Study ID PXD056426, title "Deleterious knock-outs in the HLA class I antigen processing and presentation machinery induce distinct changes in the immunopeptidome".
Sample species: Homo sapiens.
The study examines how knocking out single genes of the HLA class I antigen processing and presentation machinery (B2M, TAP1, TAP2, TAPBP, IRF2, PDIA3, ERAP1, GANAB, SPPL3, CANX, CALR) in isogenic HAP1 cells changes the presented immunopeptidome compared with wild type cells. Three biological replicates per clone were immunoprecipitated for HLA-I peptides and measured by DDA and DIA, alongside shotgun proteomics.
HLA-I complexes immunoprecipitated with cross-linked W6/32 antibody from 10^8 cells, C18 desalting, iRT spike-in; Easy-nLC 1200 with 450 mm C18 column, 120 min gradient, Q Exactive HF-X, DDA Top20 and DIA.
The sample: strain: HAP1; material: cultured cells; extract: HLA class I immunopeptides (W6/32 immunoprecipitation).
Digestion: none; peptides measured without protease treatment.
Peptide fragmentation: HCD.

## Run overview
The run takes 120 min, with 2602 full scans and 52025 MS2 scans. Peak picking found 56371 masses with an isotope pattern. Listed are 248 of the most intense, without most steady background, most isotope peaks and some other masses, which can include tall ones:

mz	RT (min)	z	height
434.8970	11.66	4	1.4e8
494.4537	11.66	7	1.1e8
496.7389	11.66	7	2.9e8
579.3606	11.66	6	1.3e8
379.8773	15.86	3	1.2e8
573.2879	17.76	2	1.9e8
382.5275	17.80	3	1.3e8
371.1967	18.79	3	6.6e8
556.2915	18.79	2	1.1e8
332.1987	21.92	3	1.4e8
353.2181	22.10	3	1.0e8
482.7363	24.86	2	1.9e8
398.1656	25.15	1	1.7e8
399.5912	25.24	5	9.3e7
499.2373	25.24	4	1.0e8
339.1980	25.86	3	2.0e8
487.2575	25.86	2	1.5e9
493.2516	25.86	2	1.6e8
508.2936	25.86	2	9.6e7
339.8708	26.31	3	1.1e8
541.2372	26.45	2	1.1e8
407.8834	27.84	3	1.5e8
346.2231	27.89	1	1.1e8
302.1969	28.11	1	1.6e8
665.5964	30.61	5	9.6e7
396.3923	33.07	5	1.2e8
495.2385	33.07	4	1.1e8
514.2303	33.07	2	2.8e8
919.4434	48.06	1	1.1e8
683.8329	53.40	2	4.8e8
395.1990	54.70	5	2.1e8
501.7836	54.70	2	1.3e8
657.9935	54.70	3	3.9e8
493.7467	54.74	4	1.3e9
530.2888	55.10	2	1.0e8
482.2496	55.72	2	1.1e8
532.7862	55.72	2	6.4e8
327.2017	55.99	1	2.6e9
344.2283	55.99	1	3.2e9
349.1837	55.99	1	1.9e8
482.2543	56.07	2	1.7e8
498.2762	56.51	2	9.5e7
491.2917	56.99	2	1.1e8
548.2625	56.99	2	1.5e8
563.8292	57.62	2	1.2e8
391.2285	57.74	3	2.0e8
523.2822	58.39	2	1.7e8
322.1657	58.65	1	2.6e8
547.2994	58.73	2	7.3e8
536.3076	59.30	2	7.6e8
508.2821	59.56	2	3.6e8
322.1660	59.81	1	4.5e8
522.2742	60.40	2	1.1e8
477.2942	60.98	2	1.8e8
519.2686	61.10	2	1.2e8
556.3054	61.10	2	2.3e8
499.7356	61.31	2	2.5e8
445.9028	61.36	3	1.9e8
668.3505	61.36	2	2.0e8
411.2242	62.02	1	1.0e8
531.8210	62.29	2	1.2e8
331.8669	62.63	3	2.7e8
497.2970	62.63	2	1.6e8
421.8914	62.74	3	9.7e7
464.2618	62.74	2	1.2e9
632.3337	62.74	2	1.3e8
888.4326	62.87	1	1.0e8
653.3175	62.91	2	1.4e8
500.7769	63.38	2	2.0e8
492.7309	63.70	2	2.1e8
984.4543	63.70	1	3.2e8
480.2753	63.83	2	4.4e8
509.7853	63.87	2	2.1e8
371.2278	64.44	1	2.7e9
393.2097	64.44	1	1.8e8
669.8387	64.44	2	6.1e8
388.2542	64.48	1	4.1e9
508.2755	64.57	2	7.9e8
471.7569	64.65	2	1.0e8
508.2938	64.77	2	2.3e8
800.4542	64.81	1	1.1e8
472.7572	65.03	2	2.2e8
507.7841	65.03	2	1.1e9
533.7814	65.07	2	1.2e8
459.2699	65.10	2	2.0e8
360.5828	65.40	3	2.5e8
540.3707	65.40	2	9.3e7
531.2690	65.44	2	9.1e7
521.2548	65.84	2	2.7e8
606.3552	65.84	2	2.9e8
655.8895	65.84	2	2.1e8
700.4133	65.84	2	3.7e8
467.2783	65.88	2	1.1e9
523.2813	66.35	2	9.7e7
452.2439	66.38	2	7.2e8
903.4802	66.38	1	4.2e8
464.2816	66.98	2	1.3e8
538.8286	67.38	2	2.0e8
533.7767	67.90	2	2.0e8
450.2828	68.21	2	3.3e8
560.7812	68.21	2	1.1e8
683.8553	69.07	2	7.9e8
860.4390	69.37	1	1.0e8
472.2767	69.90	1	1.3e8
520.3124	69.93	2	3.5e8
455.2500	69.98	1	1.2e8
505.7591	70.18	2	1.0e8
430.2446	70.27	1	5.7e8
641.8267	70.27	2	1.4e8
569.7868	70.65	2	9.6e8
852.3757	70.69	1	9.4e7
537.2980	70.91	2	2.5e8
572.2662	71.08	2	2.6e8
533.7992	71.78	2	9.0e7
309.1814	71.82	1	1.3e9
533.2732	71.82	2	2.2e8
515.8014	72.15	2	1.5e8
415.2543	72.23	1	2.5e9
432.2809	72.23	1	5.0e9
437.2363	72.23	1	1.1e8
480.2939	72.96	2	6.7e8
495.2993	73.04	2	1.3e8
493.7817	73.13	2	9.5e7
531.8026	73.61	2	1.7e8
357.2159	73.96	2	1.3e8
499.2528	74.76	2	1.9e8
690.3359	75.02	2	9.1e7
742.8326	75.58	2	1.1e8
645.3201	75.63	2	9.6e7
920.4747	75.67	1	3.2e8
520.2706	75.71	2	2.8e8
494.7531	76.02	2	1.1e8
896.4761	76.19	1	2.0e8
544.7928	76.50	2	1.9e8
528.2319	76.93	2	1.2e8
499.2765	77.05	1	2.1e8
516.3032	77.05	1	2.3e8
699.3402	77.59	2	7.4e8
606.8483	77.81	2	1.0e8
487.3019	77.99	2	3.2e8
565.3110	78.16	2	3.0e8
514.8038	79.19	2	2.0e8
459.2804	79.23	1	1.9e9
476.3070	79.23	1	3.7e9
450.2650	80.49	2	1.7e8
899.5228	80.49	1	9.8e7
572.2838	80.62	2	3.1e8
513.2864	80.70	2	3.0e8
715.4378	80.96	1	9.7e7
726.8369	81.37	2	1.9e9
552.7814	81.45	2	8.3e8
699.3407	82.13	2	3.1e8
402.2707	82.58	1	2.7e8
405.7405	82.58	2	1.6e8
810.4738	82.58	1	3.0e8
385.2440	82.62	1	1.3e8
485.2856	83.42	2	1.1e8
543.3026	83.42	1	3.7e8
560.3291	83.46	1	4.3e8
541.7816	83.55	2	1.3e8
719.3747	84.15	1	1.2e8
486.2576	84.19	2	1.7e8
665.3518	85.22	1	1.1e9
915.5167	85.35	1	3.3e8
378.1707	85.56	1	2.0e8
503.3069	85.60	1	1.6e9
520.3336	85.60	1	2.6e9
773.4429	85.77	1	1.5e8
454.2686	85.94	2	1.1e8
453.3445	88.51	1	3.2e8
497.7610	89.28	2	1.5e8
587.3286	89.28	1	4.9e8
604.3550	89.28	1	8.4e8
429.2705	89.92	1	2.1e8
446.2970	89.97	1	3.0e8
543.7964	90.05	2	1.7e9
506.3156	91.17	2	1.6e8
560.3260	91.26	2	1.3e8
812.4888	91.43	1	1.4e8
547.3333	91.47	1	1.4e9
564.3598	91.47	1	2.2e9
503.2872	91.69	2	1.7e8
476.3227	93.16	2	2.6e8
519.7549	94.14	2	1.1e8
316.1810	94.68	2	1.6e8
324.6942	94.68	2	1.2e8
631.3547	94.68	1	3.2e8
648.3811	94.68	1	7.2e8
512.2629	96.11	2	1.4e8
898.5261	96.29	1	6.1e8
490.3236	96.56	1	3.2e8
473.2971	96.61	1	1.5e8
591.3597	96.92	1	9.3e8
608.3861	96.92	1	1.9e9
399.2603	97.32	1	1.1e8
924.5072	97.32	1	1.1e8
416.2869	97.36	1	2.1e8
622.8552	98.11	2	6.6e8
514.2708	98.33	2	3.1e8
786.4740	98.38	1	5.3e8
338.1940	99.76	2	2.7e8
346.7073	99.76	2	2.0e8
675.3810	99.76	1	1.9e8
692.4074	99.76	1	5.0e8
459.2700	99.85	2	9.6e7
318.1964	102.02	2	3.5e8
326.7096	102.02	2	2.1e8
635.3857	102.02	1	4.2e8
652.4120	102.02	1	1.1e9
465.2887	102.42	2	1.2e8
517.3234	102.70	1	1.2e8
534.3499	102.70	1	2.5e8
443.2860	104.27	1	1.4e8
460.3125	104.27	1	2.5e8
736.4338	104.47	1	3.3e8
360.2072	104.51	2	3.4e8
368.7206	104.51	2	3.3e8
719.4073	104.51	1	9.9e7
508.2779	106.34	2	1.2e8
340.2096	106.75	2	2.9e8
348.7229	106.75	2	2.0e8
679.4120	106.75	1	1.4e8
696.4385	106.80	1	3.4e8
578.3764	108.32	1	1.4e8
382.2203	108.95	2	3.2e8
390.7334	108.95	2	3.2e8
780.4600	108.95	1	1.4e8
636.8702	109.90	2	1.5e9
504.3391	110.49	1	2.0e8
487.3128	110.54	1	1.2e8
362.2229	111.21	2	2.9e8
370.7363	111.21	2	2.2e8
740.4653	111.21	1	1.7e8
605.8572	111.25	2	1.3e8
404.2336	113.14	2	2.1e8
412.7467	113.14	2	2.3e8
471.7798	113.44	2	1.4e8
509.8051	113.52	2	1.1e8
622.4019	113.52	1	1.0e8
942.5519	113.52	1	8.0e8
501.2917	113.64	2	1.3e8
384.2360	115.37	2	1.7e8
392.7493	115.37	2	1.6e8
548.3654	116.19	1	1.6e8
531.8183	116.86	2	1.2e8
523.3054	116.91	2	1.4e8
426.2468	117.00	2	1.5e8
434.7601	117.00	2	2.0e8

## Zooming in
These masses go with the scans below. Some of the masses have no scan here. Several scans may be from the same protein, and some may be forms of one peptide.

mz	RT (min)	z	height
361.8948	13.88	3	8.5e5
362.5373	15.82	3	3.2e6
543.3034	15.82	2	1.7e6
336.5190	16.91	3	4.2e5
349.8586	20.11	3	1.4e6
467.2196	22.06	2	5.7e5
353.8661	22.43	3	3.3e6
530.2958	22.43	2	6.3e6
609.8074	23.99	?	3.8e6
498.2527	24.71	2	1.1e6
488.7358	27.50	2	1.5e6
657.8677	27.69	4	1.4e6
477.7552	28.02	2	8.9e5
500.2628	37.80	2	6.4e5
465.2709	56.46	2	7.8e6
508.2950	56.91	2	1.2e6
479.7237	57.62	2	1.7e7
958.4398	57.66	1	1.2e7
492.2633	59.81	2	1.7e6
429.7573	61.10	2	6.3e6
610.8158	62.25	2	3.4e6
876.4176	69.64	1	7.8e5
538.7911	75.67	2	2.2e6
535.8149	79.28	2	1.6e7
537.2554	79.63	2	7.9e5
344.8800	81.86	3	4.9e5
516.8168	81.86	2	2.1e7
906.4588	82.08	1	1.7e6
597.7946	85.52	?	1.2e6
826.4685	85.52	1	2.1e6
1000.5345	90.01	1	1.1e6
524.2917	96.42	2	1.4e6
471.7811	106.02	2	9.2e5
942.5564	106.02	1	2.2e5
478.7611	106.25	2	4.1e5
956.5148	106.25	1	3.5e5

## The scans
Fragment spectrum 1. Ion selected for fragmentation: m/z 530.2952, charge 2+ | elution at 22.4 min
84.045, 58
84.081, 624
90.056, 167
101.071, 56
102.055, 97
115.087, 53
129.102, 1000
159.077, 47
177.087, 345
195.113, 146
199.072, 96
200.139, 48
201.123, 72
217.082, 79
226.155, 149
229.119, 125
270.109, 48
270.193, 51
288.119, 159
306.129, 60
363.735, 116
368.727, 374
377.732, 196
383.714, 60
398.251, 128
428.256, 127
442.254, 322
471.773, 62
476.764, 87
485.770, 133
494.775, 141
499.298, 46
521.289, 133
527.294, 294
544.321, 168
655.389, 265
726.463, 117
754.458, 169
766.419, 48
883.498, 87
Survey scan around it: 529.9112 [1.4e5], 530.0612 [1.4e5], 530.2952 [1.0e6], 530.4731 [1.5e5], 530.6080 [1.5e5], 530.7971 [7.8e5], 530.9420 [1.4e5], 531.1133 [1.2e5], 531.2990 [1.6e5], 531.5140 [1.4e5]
Candidate sequences:
- RLQEKVESA 99%
Protein: Nuclear cap-binding protein subunit 1 (NCBP1, Q09161)
Peaks accounted for:
90.056  y1+
177.087  y2+
306.129  y3+
270.193  b2+
398.251  b3+
527.294  b4+
655.389  b5+
754.458  b6+
377.732  b6++
883.498  b7+
442.254  b7++
485.770  b8++
159.077  y2-H2O+
288.119  y3-H2O+
368.727  b6-H2O++
476.764  b8-H2O++
499.298  a4+
726.463  a6+
521.289  precursor-H2O++
199.072  internal ES-H2O
201.123  internal VE-CO
217.082  internal ES
229.119  internal VE
84.045  Imm-E-H2O
84.081  Imm-K-NH3
101.071  Imm-Q
102.055  Imm-E

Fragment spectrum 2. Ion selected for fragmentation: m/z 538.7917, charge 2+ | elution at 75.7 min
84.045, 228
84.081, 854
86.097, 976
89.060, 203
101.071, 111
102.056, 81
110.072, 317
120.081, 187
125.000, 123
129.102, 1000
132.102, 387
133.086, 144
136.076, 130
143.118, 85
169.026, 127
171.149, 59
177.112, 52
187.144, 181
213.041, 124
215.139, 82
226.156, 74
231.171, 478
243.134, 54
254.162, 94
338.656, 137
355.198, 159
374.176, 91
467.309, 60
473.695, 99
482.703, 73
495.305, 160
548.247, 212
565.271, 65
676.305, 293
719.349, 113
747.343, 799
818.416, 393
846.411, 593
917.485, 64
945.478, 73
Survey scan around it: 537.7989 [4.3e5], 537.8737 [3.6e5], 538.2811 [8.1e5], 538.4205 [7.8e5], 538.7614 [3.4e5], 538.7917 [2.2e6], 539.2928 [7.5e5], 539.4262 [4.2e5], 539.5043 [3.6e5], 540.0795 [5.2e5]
Candidate sequences: unidentified

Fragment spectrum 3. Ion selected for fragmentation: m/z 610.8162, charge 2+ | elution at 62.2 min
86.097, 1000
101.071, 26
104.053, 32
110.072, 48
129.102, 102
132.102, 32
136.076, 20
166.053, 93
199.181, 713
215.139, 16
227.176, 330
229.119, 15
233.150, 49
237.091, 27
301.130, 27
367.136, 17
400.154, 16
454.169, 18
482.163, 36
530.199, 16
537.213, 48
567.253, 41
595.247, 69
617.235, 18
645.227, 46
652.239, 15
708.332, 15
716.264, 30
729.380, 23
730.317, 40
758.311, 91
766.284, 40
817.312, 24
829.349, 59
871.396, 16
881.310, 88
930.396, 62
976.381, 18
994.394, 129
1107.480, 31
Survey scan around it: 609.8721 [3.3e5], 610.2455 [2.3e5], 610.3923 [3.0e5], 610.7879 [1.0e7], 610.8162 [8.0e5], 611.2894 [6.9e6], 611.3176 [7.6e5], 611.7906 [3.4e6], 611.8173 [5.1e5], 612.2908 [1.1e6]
Candidate sequences:
- KEITQEMQTL 85%
Protein: Spatacsin (SPG11, Q96JI7)
Peaks accounted for:
132.102  y1+
233.150  y2+
729.380  b6+
215.139  y2-H2O+
86.097  Imm-L/I
101.071  Imm-Q
104.053  Imm-M
Looks chimeric with: ILLDNDHYAM(+15.99)/2 at m/z 610.79, with y1+ 166.053, b2+ 227.176, y2+ 237.091, y3+ 400.154, y4+ 537.213, y5+ 652.239, y6+ 766.284, y7+ 881.310, y8+ 994.394, y9+ 1107.480

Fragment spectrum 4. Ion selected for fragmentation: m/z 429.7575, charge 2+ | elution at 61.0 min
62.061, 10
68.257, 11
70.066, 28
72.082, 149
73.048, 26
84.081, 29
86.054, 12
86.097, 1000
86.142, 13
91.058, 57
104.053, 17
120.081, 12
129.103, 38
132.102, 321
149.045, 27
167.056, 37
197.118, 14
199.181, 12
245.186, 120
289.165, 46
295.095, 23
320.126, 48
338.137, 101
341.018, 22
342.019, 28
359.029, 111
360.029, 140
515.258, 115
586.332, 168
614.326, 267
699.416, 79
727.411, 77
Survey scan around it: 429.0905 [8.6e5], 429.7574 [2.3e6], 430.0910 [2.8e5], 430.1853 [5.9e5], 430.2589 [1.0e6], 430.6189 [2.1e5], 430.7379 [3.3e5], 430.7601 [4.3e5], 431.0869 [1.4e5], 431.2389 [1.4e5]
Candidate sequences:
- REATGVLL 80%
Protein: Transcription elongation factor SPT5 (SUPT5H, O00267), if the peptide is right
Peaks accounted for:
132.102  y1+
245.186  y2+
515.258  b5+
614.326  b6+
727.411  b7+
586.332  a6+
699.416  a7+
72.082  Imm-V
86.097  Imm-L/I

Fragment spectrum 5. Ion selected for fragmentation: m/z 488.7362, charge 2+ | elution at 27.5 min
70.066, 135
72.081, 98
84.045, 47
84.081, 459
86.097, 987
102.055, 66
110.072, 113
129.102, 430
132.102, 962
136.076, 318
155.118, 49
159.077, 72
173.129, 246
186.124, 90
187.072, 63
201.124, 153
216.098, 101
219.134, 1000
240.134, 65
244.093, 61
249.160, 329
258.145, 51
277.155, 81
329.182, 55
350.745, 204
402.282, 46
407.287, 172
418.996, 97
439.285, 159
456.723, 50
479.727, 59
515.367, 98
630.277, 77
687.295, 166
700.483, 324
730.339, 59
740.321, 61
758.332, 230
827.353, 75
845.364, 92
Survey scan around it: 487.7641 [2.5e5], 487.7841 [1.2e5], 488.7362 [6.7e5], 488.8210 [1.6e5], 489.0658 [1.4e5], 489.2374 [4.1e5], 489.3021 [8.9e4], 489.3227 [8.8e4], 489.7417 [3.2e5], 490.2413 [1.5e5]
Candidate sequences:
- KEAGDEQSL 99%
Protein: Acid-sensing ion channel 4 (ASIC4, Q96FT7)
Peaks accounted for:
132.102  y1+
219.134  y2+
258.145  b2+
329.182  b3+
630.277  b6+
758.332  b7+
845.364  b8+
201.124  y2-H2O+
240.134  b2-H2O+
740.321  b7-H2O+
827.353  b8-H2O+
730.339  a7+
479.727  precursor-H2O++
216.098  internal QS
244.093  internal AGD
84.045  Imm-E-H2O
84.081  Imm-K-NH3
86.097  Imm-L/I
102.055  Imm-E

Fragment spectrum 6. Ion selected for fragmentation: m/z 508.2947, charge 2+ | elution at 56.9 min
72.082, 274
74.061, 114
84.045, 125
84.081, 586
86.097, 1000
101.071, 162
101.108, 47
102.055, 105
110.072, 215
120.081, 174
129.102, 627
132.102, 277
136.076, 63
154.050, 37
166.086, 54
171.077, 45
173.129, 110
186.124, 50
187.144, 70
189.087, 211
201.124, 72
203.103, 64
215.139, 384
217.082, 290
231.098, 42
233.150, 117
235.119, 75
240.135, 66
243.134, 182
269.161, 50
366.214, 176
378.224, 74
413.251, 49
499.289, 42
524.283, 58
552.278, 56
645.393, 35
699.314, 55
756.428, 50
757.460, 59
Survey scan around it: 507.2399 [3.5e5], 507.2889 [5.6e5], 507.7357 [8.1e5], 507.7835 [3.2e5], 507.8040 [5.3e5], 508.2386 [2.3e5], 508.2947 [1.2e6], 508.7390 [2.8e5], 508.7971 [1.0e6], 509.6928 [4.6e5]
Candidate sequences:
- LEQNGKITL 95%
Protein: Ectopic P granules protein 5 homolog (EPG5, Q9HCE0)
Peaks accounted for:
132.102  y1+
233.150  y2+
645.393  y6+
243.134  b2+
756.428  y7-NH3+
378.224  y7-H2O++
215.139  a2+
499.289  precursor-H2O++
413.251  internal NGKI
74.061  Imm-T
84.045  Imm-E-H2O
84.081  Imm-K-NH3
86.097  Imm-L/I
101.071  Imm-Q
101.108  Imm-K
102.055  Imm-E

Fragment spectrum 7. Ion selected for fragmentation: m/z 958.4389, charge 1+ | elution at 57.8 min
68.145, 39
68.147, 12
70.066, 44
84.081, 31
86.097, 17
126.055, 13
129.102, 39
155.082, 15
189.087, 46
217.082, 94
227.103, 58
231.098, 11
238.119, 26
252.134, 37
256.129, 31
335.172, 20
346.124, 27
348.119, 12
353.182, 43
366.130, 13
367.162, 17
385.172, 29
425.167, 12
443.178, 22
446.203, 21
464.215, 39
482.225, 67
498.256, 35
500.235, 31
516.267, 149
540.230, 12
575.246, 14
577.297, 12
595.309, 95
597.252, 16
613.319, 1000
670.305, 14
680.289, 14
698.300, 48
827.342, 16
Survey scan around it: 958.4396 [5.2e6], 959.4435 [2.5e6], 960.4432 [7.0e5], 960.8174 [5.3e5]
Candidate sequences:
- SEEPPGTEL 99%
Protein: Selenocysteine insertion sequence-binding protein 2 (SECISBP2, Q96T21)
Peaks accounted for:
516.267  y5+
613.319  y6+
217.082  b2+
346.124  b3+
443.178  b4+
540.230  b5+
597.252  b6+
698.300  b7+
827.342  b8+
498.256  y5-H2O+
595.309  y6-H2O+
425.167  b4-H2O+
680.289  b7-H2O+
189.087  a2+
670.305  a7+
155.082  internal PG
227.103  internal EP
231.098  internal TE
238.119  internal PGT-H2O
252.134  internal PPG
256.129  internal PGT
353.182  internal PPGT
385.172  internal PGTE
482.225  internal PPGTE
70.066  Imm-P
86.097  Imm-L/I

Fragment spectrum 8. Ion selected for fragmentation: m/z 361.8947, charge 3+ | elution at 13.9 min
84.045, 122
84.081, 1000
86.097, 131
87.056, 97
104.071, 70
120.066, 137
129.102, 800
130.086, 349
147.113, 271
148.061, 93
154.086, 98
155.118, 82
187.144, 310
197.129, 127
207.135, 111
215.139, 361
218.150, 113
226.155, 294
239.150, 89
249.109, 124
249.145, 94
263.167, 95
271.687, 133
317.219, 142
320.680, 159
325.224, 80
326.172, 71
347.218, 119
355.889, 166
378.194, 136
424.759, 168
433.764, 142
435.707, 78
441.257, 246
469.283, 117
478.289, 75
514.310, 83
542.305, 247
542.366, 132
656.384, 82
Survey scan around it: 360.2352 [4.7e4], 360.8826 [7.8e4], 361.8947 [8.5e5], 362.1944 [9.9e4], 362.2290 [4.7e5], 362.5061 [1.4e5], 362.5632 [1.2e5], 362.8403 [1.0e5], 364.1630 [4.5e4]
Candidate sequences:
- VRGQTPKVAK 99%
Protein: Ubiquitin-like FUBI-ribosomal protein eS30 fusion protein (FAU, P62861)
Peaks accounted for:
147.113  y1+
218.150  y2+
317.219  y3+
542.366  y5+
271.687  y5++
441.257  b4+
542.305  b5+
433.764  b8++
469.283  b9++
129.102  y1-H2O+
130.086  y1-NH3+
239.150  b2-NH3+
424.759  b8-H2O++
514.310  a5+
355.889  precursor-H2O+++
325.224  internal PKV
84.045  Imm-Q-NH3
84.081  Imm-K-NH3

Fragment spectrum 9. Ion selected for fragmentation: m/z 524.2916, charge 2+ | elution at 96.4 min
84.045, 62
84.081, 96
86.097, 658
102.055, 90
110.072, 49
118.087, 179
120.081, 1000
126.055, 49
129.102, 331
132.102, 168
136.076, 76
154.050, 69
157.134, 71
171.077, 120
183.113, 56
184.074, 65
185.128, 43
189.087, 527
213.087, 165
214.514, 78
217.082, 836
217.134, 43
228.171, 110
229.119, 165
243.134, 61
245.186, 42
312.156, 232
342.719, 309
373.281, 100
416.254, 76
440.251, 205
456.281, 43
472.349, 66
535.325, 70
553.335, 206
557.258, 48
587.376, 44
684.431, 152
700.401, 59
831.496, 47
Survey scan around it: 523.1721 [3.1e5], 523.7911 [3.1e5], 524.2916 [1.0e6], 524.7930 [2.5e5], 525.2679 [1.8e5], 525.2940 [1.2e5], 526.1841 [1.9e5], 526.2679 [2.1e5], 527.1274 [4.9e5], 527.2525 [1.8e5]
Candidate sequences:
- SEFPDVKIL 99%
Protein: Signal peptide peptidase-like 2A (SPPL2A, Q8TCT8)
Peaks accounted for:
132.102  y1+
245.186  y2+
373.281  y3+
472.349  y4+
587.376  y5+
684.431  y6+
342.719  y6++
831.496  y7+
416.254  y7++
217.082  b2+
189.087  a2+
213.087  internal PD
228.171  internal VK
312.156  internal PDV
440.251  internal PDVK
456.281  internal DVKI
553.335  internal PDVKI
84.045  Imm-E-H2O
84.081  Imm-K-NH3
86.097  Imm-L/I
102.055  Imm-E
120.081  Imm-F

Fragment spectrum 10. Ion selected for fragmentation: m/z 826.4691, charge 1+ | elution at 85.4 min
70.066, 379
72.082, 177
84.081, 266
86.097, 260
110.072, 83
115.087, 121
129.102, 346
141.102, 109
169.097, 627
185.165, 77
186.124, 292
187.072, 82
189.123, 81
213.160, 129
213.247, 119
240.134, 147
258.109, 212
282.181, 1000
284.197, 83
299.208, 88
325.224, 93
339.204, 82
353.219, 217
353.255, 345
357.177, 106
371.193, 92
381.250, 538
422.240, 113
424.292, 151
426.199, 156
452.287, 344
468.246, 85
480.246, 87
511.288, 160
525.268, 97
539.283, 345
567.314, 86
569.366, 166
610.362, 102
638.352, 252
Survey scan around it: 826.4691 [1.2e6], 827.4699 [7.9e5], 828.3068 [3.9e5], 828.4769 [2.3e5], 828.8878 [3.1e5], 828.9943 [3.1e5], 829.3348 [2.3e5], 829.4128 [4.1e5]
Candidate sequences:
- GEAPALVAV 99%
Protein: Ectopic P granules protein 5 homolog (EPG5, Q9HCE0)
Peaks accounted for:
189.123  y2+
569.366  y6+
187.072  b2+
258.109  b3+
426.199  b5+
539.283  b6+
638.352  b7+
511.288  a6+
240.134  internal APA
282.181  internal PAL
284.197  internal ALV
353.219  internal APAL
381.250  internal PALV
452.287  internal PALVA
70.066  Imm-P
72.082  Imm-V
86.097  Imm-L/I

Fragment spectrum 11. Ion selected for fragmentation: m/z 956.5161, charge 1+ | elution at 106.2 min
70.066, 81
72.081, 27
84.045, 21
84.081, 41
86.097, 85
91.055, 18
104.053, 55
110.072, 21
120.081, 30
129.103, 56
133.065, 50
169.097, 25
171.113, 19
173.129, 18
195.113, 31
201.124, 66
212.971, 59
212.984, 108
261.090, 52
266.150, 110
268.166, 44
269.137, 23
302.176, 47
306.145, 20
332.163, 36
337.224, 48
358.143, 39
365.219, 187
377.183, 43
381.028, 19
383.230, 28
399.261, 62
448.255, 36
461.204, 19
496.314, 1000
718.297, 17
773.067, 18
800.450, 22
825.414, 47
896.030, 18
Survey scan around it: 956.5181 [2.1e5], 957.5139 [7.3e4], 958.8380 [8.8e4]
Candidate sequences:
- SLMEPPAVL 98%
Protein: Cyclin-A1 (CCNA1, P78396)
Peaks accounted for:
399.261  y4+
496.314  y5+
201.124  b2+
332.163  b3+
461.204  b4+
825.414  b8+
173.129  a2+
169.097  internal PA
171.113  internal AV
195.113  internal PP
261.090  internal ME
266.150  internal PPA
268.166  internal PAV
358.143  internal MEP
365.219  internal PPAV
70.066  Imm-P
72.081  Imm-V
84.045  Imm-E-H2O
86.097  Imm-L/I
104.053  Imm-M

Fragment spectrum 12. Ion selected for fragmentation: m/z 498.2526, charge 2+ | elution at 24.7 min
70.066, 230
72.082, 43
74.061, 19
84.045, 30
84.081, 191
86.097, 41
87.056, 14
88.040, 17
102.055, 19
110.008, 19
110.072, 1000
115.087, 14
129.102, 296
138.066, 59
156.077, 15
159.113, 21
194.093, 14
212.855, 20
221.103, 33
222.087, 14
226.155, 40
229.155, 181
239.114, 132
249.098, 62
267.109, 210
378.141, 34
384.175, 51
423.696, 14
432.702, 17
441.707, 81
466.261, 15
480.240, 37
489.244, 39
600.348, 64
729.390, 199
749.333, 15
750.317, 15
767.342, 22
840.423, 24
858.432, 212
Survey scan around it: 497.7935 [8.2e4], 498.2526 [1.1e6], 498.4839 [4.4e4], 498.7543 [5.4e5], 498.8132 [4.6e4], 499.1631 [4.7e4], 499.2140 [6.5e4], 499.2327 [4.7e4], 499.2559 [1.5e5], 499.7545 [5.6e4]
Candidate sequences:
- HEEGRASPL 98%
Protein: (E3-independent) E2 ubiquitin-conjugating enzyme (UBE2O, Q9C0C9)
Peaks accounted for:
229.155  y2+
600.348  y6+
729.390  y7+
858.432  y8+
267.109  b2+
767.342  b7+
384.175  b7++
432.702  b8++
840.423  y8-H2O+
249.098  b2-H2O+
378.141  b3-H2O+
749.333  b7-H2O+
750.317  b7-NH3+
423.696  b8-H2O++
239.114  a2+
489.244  precursor-H2O++
70.066  Imm-P
84.045  Imm-E-H2O
86.097  Imm-L/I
102.055  Imm-E
110.072  Imm-H

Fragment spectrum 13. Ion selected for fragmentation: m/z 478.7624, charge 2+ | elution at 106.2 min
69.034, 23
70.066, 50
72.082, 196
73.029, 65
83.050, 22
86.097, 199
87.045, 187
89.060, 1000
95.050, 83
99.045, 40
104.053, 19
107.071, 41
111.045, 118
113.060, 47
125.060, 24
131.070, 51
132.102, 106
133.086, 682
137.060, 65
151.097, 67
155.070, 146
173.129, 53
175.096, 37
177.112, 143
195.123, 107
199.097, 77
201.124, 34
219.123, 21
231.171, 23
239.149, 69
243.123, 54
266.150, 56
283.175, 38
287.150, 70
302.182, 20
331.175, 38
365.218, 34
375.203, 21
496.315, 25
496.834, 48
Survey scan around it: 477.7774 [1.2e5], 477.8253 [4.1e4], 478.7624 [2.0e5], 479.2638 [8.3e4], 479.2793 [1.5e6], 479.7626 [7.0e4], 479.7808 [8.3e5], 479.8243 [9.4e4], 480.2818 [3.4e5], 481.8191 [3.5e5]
Candidate sequences:
- SLMEPPAVL 95%
Protein: Cyclin-A1 (CCNA1, P78396)
Peaks accounted for:
132.102  y1+
231.171  y2+
496.315  y5+
201.124  b2+
173.129  a2+
70.066  Imm-P
72.082  Imm-V
86.097  Imm-L/I
104.053  Imm-M

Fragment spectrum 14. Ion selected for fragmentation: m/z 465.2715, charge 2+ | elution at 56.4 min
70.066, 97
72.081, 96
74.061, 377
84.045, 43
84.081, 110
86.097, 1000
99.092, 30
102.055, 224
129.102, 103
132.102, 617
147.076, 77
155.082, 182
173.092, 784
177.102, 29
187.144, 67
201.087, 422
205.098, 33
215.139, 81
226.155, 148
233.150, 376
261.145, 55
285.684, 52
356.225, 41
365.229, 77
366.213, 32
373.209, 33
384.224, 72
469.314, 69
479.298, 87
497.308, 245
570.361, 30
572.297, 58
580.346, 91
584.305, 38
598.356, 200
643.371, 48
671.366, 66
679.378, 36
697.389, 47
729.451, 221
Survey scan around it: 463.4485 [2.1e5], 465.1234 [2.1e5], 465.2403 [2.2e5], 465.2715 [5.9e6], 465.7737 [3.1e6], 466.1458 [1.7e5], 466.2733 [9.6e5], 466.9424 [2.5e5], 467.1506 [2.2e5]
Candidate sequences:
- AEPKGTITL 80%
Protein: Oxysterol-binding protein-related protein 1 (OSBPL1A, Q9BXW6), if the peptide is right
Peaks accounted for:
132.102  y1+
233.150  y2+
729.451  y7+
365.229  y7++
201.087  b2+
584.305  b6+
697.389  b7+
215.139  y2-H2O+
356.225  y7-H2O++
679.378  b7-H2O+
173.092  a2+
226.155  internal PK
373.209  internal GTIT
384.224  internal PKGT
497.308  internal PKGTI
598.356  internal PKGTIT
70.066  Imm-P
74.061  Imm-T
84.045  Imm-E-H2O
84.081  Imm-K-NH3
86.097  Imm-L/I
102.055  Imm-E

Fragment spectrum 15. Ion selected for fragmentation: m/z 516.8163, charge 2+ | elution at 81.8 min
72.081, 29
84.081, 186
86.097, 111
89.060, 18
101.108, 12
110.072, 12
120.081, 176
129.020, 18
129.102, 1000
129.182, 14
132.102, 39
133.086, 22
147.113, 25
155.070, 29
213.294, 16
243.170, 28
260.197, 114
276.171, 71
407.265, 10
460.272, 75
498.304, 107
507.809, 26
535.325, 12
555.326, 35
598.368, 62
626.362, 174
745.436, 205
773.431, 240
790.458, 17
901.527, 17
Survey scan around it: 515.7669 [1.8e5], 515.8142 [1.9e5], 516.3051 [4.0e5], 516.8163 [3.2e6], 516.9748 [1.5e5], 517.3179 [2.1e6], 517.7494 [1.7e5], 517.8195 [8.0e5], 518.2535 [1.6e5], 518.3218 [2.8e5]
Candidate sequences:
- RLLDGAFKL 90%
- IVREQFKI 5%
The fragments do not clearly separate these candidates.
Protein: CLIP-associating protein 1 (CLASP1, Q7Z460)
Fragments explained for the first candidate:
132.102  y1+
260.197  y2+
407.265  y3+
535.325  y5+
498.304  b4+
555.326  b5+
626.362  b6+
773.431  b7+
901.527  b8+
243.170  y2-NH3+
598.368  a6+
745.436  a7+
507.809  precursor-H2O++
276.171  internal FK
84.081  Imm-K-NH3
86.097  Imm-L/I
101.108  Imm-K
120.081  Imm-F

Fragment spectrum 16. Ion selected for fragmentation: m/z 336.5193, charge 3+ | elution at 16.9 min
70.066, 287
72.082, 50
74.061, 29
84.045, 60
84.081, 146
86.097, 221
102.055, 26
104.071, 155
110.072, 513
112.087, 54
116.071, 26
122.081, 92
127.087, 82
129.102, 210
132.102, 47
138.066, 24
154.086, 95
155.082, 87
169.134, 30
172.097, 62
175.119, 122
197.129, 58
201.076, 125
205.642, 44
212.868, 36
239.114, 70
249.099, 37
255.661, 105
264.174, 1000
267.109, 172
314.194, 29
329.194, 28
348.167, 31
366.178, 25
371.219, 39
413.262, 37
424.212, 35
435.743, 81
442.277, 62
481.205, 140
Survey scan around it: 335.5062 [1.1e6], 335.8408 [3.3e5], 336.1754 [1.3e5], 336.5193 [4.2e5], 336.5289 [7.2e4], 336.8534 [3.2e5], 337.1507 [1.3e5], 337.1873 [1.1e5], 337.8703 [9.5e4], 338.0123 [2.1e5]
Candidate sequences:
- HEVDPVRR 99%
Protein: G1/S-specific cyclin-D2 (CCND2, P30279)
Peaks accounted for:
175.119  y1+
264.174  y4++
371.219  y6++
435.743  y7++
267.109  b2+
366.178  b3+
481.205  b4+
314.194  y2-NH3+
413.262  y3-NH3+
255.661  y4-NH3++
249.099  b2-H2O+
348.167  b3-H2O+
239.114  a2+
169.134  internal PV-CO
197.129  internal PV
70.066  Imm-P
72.082  Imm-V
84.045  Imm-E-H2O
102.055  Imm-E
110.072  Imm-H
112.087  Imm-R-NH3

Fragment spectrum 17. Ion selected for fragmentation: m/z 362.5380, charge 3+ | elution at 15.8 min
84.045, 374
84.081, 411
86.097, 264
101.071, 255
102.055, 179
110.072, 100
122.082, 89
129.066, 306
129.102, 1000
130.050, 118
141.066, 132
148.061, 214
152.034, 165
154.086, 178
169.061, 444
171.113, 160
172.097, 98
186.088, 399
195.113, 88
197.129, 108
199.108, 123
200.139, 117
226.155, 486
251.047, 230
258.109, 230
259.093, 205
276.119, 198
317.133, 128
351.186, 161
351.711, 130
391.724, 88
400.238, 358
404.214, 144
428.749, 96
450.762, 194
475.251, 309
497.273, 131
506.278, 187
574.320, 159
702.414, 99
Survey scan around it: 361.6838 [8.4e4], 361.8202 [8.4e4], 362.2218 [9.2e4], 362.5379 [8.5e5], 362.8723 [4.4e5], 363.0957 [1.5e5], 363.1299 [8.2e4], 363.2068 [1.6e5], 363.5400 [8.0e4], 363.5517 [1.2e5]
Candidate sequences:
- GQTPKVAKQE 99%
Protein: Ubiquitin-like FUBI-ribosomal protein eS30 fusion protein (FAU, P62861)
Peaks accounted for:
148.061  y1+
276.119  y2+
404.214  y3+
475.251  y4+
574.320  y5+
702.414  y6+
351.711  y6++
400.238  y7++
450.762  y8++
186.088  b2+
130.050  y1-H2O+
258.109  y2-H2O+
259.093  y2-NH3+
391.724  y7-NH3++
506.278  y9-NH3++
169.061  b2-NH3+
84.045  Imm-E-H2O
84.081  Imm-K-NH3
101.071  Imm-Q
102.055  Imm-E

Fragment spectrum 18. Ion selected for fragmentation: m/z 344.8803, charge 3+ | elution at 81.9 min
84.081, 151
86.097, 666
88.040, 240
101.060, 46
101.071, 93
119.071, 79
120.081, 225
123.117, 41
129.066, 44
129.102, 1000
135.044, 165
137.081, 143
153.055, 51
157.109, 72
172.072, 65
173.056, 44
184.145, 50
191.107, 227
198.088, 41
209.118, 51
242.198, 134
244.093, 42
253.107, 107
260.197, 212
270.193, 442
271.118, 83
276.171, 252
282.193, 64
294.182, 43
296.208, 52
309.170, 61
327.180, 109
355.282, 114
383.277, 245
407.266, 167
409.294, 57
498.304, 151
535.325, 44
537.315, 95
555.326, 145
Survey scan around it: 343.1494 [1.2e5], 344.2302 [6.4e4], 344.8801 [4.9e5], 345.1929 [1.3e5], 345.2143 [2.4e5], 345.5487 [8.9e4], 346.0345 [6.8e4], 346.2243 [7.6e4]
Same neutral mass as scan 15, at another charge and at about the same time. The peaks in common include that scan's b4+, b5+, y2+, y3+ and y5+.
Candidate sequences:
- RLLDGAFKL 99%
Protein: CLIP-associating protein 1 (CLASP1, Q7Z460)
Peaks accounted for:
260.197  y2+
407.266  y3+
535.325  y5+
270.193  b2+
383.277  b3+
498.304  b4+
555.326  b5+
537.315  b5-H2O+
242.198  a2+
355.282  a3+
101.071  internal GA-CO
129.066  internal GA
173.056  internal DG
244.093  internal DGA
276.171  internal FK
84.081  Imm-K-NH3
86.097  Imm-L/I
88.040  Imm-D
120.081  Imm-F

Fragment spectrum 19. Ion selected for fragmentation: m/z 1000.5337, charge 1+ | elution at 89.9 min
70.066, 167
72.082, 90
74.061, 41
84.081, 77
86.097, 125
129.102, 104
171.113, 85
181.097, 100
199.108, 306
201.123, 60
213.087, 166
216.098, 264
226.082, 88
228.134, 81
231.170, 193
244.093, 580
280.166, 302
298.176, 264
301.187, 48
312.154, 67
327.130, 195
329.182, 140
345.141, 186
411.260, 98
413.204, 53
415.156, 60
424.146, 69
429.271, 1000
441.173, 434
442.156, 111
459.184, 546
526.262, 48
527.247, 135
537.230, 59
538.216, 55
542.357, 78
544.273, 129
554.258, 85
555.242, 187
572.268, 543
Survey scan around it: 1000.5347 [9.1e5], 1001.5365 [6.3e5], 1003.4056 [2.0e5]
Candidate sequences:
- NETNIPTVL 99%
Protein: AP-3 complex subunit beta-2 (AP3B2, Q13367)
Peaks accounted for:
231.170  y2+
429.271  y4+
542.357  y5+
244.093  b2+
345.141  b3+
459.184  b4+
572.268  b5+
411.260  y4-H2O+
441.173  b4-H2O+
442.156  b4-NH3+
554.258  b5-H2O+
555.242  b5-NH3+
216.098  a2+
544.273  a5+
171.113  internal PT-CO
181.097  internal PT-H2O
199.108  internal PT
201.123  internal TV
228.134  internal NI
280.166  internal PTV-H2O
298.176  internal PTV
329.182  internal TNI
70.066  Imm-P
72.082  Imm-V
74.061  Imm-T
86.097  Imm-L/I

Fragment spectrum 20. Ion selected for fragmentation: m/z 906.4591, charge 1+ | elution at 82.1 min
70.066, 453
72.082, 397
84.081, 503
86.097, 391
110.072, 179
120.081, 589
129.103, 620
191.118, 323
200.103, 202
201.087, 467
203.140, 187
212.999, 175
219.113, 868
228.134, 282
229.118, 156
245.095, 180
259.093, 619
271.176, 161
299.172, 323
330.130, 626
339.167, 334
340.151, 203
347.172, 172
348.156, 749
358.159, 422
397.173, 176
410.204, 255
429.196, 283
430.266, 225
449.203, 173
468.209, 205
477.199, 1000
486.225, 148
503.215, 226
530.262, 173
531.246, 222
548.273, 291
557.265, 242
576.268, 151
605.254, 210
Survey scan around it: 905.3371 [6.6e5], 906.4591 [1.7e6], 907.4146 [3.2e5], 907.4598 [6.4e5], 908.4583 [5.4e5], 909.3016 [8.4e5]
Candidate sequences:
- FAEEVGAAL 95%
Protein: 18S rRNA aminocarboxypropyltransferase (TSR3, Q9UJK0)
Peaks accounted for:
203.140  y2+
430.266  y5+
219.113  b2+
348.156  b3+
477.199  b4+
576.268  b5+
191.118  a2+
449.203  a4+
548.273  a5+
200.103  internal GAA
228.134  internal VGA
299.172  internal VGAA
330.130  internal AEE
340.151  internal EEV-H2O
358.159  internal EEV
429.196  internal AEEV
72.082  Imm-V
86.097  Imm-L/I
120.081  Imm-F

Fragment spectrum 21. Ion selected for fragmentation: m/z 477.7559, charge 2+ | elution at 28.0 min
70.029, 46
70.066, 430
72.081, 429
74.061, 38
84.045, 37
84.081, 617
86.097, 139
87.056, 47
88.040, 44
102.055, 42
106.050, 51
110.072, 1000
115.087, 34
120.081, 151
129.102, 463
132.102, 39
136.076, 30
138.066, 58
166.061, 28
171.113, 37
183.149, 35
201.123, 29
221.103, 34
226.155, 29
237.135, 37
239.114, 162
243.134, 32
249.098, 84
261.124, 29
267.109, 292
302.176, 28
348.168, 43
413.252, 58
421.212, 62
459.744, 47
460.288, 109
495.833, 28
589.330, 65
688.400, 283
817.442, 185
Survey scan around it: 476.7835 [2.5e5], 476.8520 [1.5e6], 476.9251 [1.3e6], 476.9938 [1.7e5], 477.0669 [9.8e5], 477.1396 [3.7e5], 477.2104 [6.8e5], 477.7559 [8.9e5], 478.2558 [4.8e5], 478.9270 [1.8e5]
Candidate sequences:
- HEVETRAL 99%
Protein: Centrosome-associated protein CEP250 (CEP250, Q9BV73)
Peaks accounted for:
132.102  y1+
460.288  y4+
589.330  y5+
688.400  y6+
817.442  y7+
267.109  b2+
249.098  b2-H2O+
348.168  b3-H2O+
239.114  a2+
72.081  Imm-V
74.061  Imm-T
84.045  Imm-E-H2O
86.097  Imm-L/I
102.055  Imm-E
110.072  Imm-H

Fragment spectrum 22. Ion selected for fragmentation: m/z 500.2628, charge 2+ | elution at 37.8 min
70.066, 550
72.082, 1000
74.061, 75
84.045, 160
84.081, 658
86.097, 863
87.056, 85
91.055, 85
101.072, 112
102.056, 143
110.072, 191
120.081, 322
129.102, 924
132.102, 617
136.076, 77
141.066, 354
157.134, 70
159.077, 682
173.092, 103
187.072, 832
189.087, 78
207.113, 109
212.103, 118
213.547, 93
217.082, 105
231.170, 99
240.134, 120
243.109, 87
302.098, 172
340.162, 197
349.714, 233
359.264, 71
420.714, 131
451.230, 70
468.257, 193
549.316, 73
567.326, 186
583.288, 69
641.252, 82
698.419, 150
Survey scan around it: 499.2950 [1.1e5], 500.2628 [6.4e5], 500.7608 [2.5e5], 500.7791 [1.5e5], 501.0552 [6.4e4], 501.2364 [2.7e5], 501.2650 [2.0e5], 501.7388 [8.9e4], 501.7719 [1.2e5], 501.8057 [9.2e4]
Candidate sequences:
- GEDPNQKVI 99%
Protein: Cullin-2 (CUL2, Q13617)
Peaks accounted for:
132.102  y1+
231.170  y2+
359.264  y3+
698.419  y6+
349.714  y6++
187.072  b2+
302.098  b3+
641.252  b6+
159.077  a2+
212.103  internal PN
243.109  internal NQ
340.162  internal PNQ
468.257  internal PNQK
567.326  internal PNQKV
70.066  Imm-P
72.082  Imm-V
84.045  Imm-E-H2O
84.081  Imm-K-NH3
86.097  Imm-L/I
87.056  Imm-N
101.072  Imm-Q
102.056  Imm-E

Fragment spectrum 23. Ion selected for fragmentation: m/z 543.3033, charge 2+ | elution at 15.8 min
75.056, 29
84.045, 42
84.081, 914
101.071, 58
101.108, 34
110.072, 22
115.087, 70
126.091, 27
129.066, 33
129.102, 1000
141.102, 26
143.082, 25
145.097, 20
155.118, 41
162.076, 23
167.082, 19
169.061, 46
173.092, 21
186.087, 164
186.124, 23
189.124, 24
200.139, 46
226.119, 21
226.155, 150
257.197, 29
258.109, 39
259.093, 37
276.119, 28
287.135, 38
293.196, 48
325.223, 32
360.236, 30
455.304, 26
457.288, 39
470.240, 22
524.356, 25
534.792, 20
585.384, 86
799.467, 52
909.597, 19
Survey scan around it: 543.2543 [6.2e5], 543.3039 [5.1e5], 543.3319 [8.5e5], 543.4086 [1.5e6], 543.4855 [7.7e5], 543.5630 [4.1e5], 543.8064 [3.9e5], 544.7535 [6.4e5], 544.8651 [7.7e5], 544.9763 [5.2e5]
Candidate sequences:
- GQTPKVAKQE 90%
Protein: Ubiquitin-like FUBI-ribosomal protein eS30 fusion protein (FAU, P62861)
Peaks accounted for:
276.119  y2+
799.467  y7+
186.087  b2+
287.135  b3+
258.109  y2-H2O+
259.093  y2-NH3+
169.061  b2-NH3+
534.792  precursor-NH3++
84.045  Imm-E-H2O
84.081  Imm-K-NH3
101.071  Imm-Q
101.108  Imm-K

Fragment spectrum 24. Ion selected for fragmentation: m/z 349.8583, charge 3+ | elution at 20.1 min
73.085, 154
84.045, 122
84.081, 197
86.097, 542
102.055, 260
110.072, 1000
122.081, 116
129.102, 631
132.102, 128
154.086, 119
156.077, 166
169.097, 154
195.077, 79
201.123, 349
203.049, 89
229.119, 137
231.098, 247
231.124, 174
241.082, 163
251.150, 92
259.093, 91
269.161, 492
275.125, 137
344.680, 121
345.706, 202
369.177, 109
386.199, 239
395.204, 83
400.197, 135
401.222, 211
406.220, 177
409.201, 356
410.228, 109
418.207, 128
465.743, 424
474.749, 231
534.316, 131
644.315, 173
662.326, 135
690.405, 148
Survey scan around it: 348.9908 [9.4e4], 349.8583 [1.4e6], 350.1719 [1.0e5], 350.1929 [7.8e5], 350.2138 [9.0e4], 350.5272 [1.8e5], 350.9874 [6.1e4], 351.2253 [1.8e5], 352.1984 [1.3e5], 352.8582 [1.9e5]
Candidate sequences:
- VEEGVKHHL 99%
Protein: Nuclear receptor-binding protein (NRBP1, Q9UHY1)
Peaks accounted for:
132.102  y1+
269.161  y2+
406.220  y3+
534.316  y4+
690.405  y6+
345.706  y6++
410.228  y7++
474.749  y8++
229.119  b2+
251.150  y2-H2O+
401.222  y7-H2O++
465.743  y8-H2O++
201.123  a2+
231.098  internal EE-CO
241.082  internal EE-H2O
259.093  internal EE
275.125  internal HH
84.045  Imm-E-H2O
84.081  Imm-K-NH3
86.097  Imm-L/I
102.055  Imm-E
110.072  Imm-H

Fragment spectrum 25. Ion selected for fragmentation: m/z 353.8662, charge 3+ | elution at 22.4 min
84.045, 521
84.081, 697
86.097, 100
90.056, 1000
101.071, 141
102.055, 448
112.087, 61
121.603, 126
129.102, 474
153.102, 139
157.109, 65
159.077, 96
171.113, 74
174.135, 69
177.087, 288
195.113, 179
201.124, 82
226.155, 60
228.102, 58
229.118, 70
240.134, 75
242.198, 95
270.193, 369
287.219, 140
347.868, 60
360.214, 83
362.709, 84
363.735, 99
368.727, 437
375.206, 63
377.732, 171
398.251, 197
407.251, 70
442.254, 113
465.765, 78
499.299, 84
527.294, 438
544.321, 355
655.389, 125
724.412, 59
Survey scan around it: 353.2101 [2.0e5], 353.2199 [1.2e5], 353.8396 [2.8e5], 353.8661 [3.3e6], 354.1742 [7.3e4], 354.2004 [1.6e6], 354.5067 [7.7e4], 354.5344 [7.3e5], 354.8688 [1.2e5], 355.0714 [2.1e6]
The same neutral mass as scan 1, at another charge and at about the same time. Shared peaks include scan 1's b2+, b3+, b4+, b5+, b6++, b7++, y1+ and y2+.
Candidate sequences:
- RLQEKVESA 99%
Protein: Nuclear cap-binding protein subunit 1 (NCBP1, Q09161)
Peaks accounted for:
90.056  y1+
177.087  y2+
270.193  b2+
398.251  b3+
527.294  b4+
655.389  b5+
377.732  b6++
442.254  b7++
159.077  y2-H2O+
368.727  b6-H2O++
242.198  a2+
499.299  a4+
201.124  internal VE-CO
229.118  internal VE
84.045  Imm-E-H2O
84.081  Imm-K-NH3
86.097  Imm-L/I
101.071  Imm-Q
102.055  Imm-E
112.087  Imm-R-NH3

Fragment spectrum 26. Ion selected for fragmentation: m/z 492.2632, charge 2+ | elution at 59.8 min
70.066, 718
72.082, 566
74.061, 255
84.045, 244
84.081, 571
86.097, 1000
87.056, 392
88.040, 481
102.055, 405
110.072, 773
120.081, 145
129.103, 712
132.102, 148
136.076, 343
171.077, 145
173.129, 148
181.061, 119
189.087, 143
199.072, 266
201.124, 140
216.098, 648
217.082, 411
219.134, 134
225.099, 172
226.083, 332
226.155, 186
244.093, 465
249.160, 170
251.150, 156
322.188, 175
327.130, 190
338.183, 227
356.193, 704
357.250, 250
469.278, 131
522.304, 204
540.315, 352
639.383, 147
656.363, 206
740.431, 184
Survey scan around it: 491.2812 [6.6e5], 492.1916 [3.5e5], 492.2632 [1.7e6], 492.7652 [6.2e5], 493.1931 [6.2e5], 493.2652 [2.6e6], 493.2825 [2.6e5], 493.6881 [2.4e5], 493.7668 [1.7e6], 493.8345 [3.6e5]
Candidate sequences:
- NETVAIHSL 99%
Protein: Protein FAM135A (FAM135A, Q9P2D6)
Peaks accounted for:
132.102  y1+
219.134  y2+
356.193  y3+
469.278  y4+
540.315  y5+
639.383  y6+
740.431  y7+
244.093  b2+
201.124  y2-H2O+
338.183  y3-H2O+
522.304  y5-H2O+
226.083  b2-H2O+
327.130  b3-H2O+
87.056  a1+
216.098  a2+
225.099  internal HS
251.150  internal IH
322.188  internal AIH
72.082  Imm-V
74.061  Imm-T
84.045  Imm-E-H2O
86.097  Imm-L/I
102.055  Imm-E
110.072  Imm-H

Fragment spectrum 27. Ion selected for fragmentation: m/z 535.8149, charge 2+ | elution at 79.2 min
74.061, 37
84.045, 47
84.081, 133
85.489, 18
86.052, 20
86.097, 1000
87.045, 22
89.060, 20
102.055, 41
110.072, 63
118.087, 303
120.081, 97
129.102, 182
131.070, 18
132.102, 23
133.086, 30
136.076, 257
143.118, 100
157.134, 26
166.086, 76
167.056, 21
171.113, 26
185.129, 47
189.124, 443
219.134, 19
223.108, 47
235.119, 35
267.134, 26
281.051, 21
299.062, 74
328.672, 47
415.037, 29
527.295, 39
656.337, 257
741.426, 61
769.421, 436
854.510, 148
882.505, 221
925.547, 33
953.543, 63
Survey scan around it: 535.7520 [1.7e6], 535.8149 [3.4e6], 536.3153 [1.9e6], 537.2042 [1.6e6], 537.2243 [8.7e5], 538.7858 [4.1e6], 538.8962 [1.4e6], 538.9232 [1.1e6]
Candidate sequences:
- RLQEELIAV 99%
Protein: Ecotropic viral integration site 5 protein homolog (EVI5, O60447)
Peaks accounted for:
118.087  y1+
189.124  y2+
527.295  b4+
656.337  b5+
328.672  b5++
769.421  b6+
882.505  b7+
953.543  b8+
171.113  y2-H2O+
741.426  a6+
854.510  a7+
925.547  a8+
157.134  internal IA-CO
185.129  internal IA
84.045  Imm-E-H2O
86.097  Imm-L/I
102.055  Imm-E

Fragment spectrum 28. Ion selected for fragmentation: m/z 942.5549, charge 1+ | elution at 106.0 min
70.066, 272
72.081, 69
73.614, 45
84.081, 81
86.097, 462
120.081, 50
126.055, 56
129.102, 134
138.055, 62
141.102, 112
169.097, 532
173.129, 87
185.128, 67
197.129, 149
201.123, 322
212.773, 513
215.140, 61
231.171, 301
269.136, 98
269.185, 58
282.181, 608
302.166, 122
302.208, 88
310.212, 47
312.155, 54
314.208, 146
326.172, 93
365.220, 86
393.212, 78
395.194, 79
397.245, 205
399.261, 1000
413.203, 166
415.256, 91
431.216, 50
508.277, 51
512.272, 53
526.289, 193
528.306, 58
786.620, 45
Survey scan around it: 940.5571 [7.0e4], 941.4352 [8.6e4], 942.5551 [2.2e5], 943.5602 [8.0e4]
Candidate sequences:
- SLLTEPALV 99%
Protein: TBC1 domain family member 9 (TBC1D9, Q6ZT07)
Peaks accounted for:
231.171  y2+
302.208  y3+
399.261  y4+
528.306  y5+
201.123  b2+
314.208  b3+
415.256  b4+
397.245  b4-H2O+
526.289  b5-H2O+
173.129  a2+
141.102  internal PA-CO
169.097  internal PA
185.128  internal AL
197.129  internal LT-H2O
215.140  internal LT
282.181  internal PAL
70.066  Imm-P
72.081  Imm-V
86.097  Imm-L/I

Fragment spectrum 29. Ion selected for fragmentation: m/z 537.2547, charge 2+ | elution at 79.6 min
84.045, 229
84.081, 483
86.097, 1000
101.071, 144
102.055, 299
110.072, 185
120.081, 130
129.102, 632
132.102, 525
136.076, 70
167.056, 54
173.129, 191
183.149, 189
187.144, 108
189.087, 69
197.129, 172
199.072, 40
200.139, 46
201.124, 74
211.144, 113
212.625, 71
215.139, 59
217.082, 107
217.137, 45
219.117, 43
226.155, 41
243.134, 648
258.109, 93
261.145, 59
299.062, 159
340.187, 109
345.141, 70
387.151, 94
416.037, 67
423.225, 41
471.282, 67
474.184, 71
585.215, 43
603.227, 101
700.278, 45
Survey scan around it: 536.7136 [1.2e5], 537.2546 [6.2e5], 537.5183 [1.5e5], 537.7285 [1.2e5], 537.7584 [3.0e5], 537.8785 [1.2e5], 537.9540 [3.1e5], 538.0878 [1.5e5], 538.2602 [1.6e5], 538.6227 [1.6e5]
Candidate sequences:
- SEQEEPIEL 99%
Protein: Spatacsin (SPG11, Q96JI7)
Peaks accounted for:
132.102  y1+
261.145  y2+
471.282  y4+
217.082  b2+
345.141  b3+
474.184  b4+
603.227  b5+
700.278  b6+
243.134  y2-H2O+
199.072  b2-H2O+
585.215  b5-H2O+
189.087  a2+
183.149  internal PI-CO
211.144  internal PI
258.109  internal EQ
340.187  internal EPI
387.151  internal EQE
84.045  Imm-E-H2O
86.097  Imm-L/I
101.071  Imm-Q
102.055  Imm-E

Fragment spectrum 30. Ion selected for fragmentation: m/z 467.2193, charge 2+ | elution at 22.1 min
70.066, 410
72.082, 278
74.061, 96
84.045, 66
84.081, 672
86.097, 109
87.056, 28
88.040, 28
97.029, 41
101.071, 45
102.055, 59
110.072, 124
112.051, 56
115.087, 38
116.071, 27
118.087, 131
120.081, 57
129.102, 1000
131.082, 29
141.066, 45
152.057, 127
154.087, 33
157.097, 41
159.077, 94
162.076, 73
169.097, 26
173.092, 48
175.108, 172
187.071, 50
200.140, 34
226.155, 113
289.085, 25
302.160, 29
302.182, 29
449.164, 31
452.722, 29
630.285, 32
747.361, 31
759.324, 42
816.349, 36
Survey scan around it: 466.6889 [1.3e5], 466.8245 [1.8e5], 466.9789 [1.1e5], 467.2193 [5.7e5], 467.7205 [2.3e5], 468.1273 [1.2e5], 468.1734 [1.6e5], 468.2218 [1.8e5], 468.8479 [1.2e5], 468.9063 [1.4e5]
Candidate sequences:
- GEDREATGV 90%
Protein: Transcription elongation factor SPT5 (SUPT5H, O00267)
Peaks accounted for:
118.087  y1+
175.108  y2+
747.361  y7+
187.071  b2+
759.324  b7+
816.349  b8+
157.097  y2-H2O+
159.077  a2+
72.082  Imm-V
74.061  Imm-T
84.045  Imm-E-H2O
88.040  Imm-D
102.055  Imm-E

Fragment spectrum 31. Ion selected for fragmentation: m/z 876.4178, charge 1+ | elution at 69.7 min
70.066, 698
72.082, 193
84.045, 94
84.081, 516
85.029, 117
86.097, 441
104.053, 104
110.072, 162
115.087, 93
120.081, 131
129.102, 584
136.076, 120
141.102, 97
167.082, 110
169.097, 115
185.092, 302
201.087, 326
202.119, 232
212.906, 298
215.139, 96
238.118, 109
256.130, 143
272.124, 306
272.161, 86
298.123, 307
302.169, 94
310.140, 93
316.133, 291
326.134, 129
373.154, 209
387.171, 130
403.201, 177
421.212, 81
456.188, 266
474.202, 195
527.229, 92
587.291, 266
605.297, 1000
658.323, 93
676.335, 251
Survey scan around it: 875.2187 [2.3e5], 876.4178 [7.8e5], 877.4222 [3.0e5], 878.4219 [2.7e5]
Candidate sequences:
- AEAPSMGTL 90%
Protein: Solute carrier family 12 member 4 (SLC12A4, Q9UP95)
Peaks accounted for:
421.212  y4+
605.297  y6+
676.335  y7+
201.087  b2+
272.124  b3+
215.139  y2-H2O+
272.161  y3-H2O+
403.201  y4-H2O+
587.291  y6-H2O+
658.323  y7-H2O+
141.102  internal AP-CO
167.082  internal PS-H2O
169.097  internal AP
185.092  internal PS
238.118  internal APS-H2O
256.130  internal APS
298.123  internal PSM-H2O
316.133  internal PSM
373.154  internal PSMG
387.171  internal APSM
474.202  internal PSMGT
70.066  Imm-P
84.045  Imm-E-H2O
86.097  Imm-L/I
104.053  Imm-M

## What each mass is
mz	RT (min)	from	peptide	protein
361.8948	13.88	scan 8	VRGQTPKVAK	FAU
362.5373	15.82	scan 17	GQTPKVAKQE	FAU
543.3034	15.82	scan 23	GQTPKVAKQE	FAU
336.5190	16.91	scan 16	HEVDPVRR	CCND2
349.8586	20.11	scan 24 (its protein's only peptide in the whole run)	VEEGVKHHL	NRBP1 (rests on one peptide)
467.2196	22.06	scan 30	GEDREATGV	SUPT5H
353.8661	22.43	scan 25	RLQEKVESA	NCBP1
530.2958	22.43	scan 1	RLQEKVESA	NCBP1
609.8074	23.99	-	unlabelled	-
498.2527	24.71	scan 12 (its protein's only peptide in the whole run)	HEEGRASPL	UBE2O (rests on one peptide)
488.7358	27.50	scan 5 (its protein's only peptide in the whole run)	KEAGDEQSL	ASIC4 (rests on one peptide)
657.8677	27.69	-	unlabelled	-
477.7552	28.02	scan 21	HEVETRAL	CEP250
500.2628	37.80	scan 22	GEDPNQKVI	CUL2
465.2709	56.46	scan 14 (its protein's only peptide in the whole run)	AEPKGTITL (uncertain)	OSBPL1A, if the peptide is right (rests on one peptide)
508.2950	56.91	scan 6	LEQNGKITL	EPG5
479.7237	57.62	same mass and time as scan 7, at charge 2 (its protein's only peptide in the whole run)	SEEPPGTEL	SECISBP2 (rests on one peptide)
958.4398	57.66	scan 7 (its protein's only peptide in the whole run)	SEEPPGTEL	SECISBP2 (rests on one peptide)
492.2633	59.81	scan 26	NETVAIHSL	FAM135A
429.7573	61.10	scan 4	REATGVLL (uncertain)	SUPT5H, if the peptide is right
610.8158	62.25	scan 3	KEITQEMQTL	SPG11
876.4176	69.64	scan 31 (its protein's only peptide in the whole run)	AEAPSMGTL	SLC12A4 (rests on one peptide)
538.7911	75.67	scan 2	unlabelled	-
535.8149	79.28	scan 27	RLQEELIAV	EVI5
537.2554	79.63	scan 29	SEQEEPIEL	SPG11
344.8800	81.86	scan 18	RLLDGAFKL	CLASP1
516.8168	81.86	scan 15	RLLDGAFKL	CLASP1
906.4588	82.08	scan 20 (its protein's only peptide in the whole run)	FAEEVGAAL	TSR3 (rests on one peptide)
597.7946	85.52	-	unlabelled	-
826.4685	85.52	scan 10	GEAPALVAV	EPG5
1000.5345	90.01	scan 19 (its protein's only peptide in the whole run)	NETNIPTVL	AP3B2 (rests on one peptide)
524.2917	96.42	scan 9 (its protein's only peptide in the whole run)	SEFPDVKIL	SPPL2A (rests on one peptide)
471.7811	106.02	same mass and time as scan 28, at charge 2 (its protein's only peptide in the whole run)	SLLTEPALV	TBC1D9 (rests on one peptide)
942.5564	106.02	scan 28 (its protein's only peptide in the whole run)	SLLTEPALV	TBC1D9 (rests on one peptide)
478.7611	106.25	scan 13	SLMEPPAVL	CCNA1
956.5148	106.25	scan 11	SLMEPPAVL	CCNA1

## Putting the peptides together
- Scans 3 and 29: 2 peptides of Spatacsin (SPG11, Q96JI7). These scans cover residues 419-427 and 1706-1715 of its 2443 residues.
- Scans 6 and 10: 2 peptides of Ectopic P granules protein 5 homolog (EPG5, Q9HCE0). These scans cover residues 225-233 and 2227-2235 of its 2579 residues.
- Scans 8, 17 and 23: 2 peptides of Ubiquitin-like FUBI-ribosomal protein eS30 fusion protein (FAU, P62861). These scans cover residues 86-97 of its 133 residues.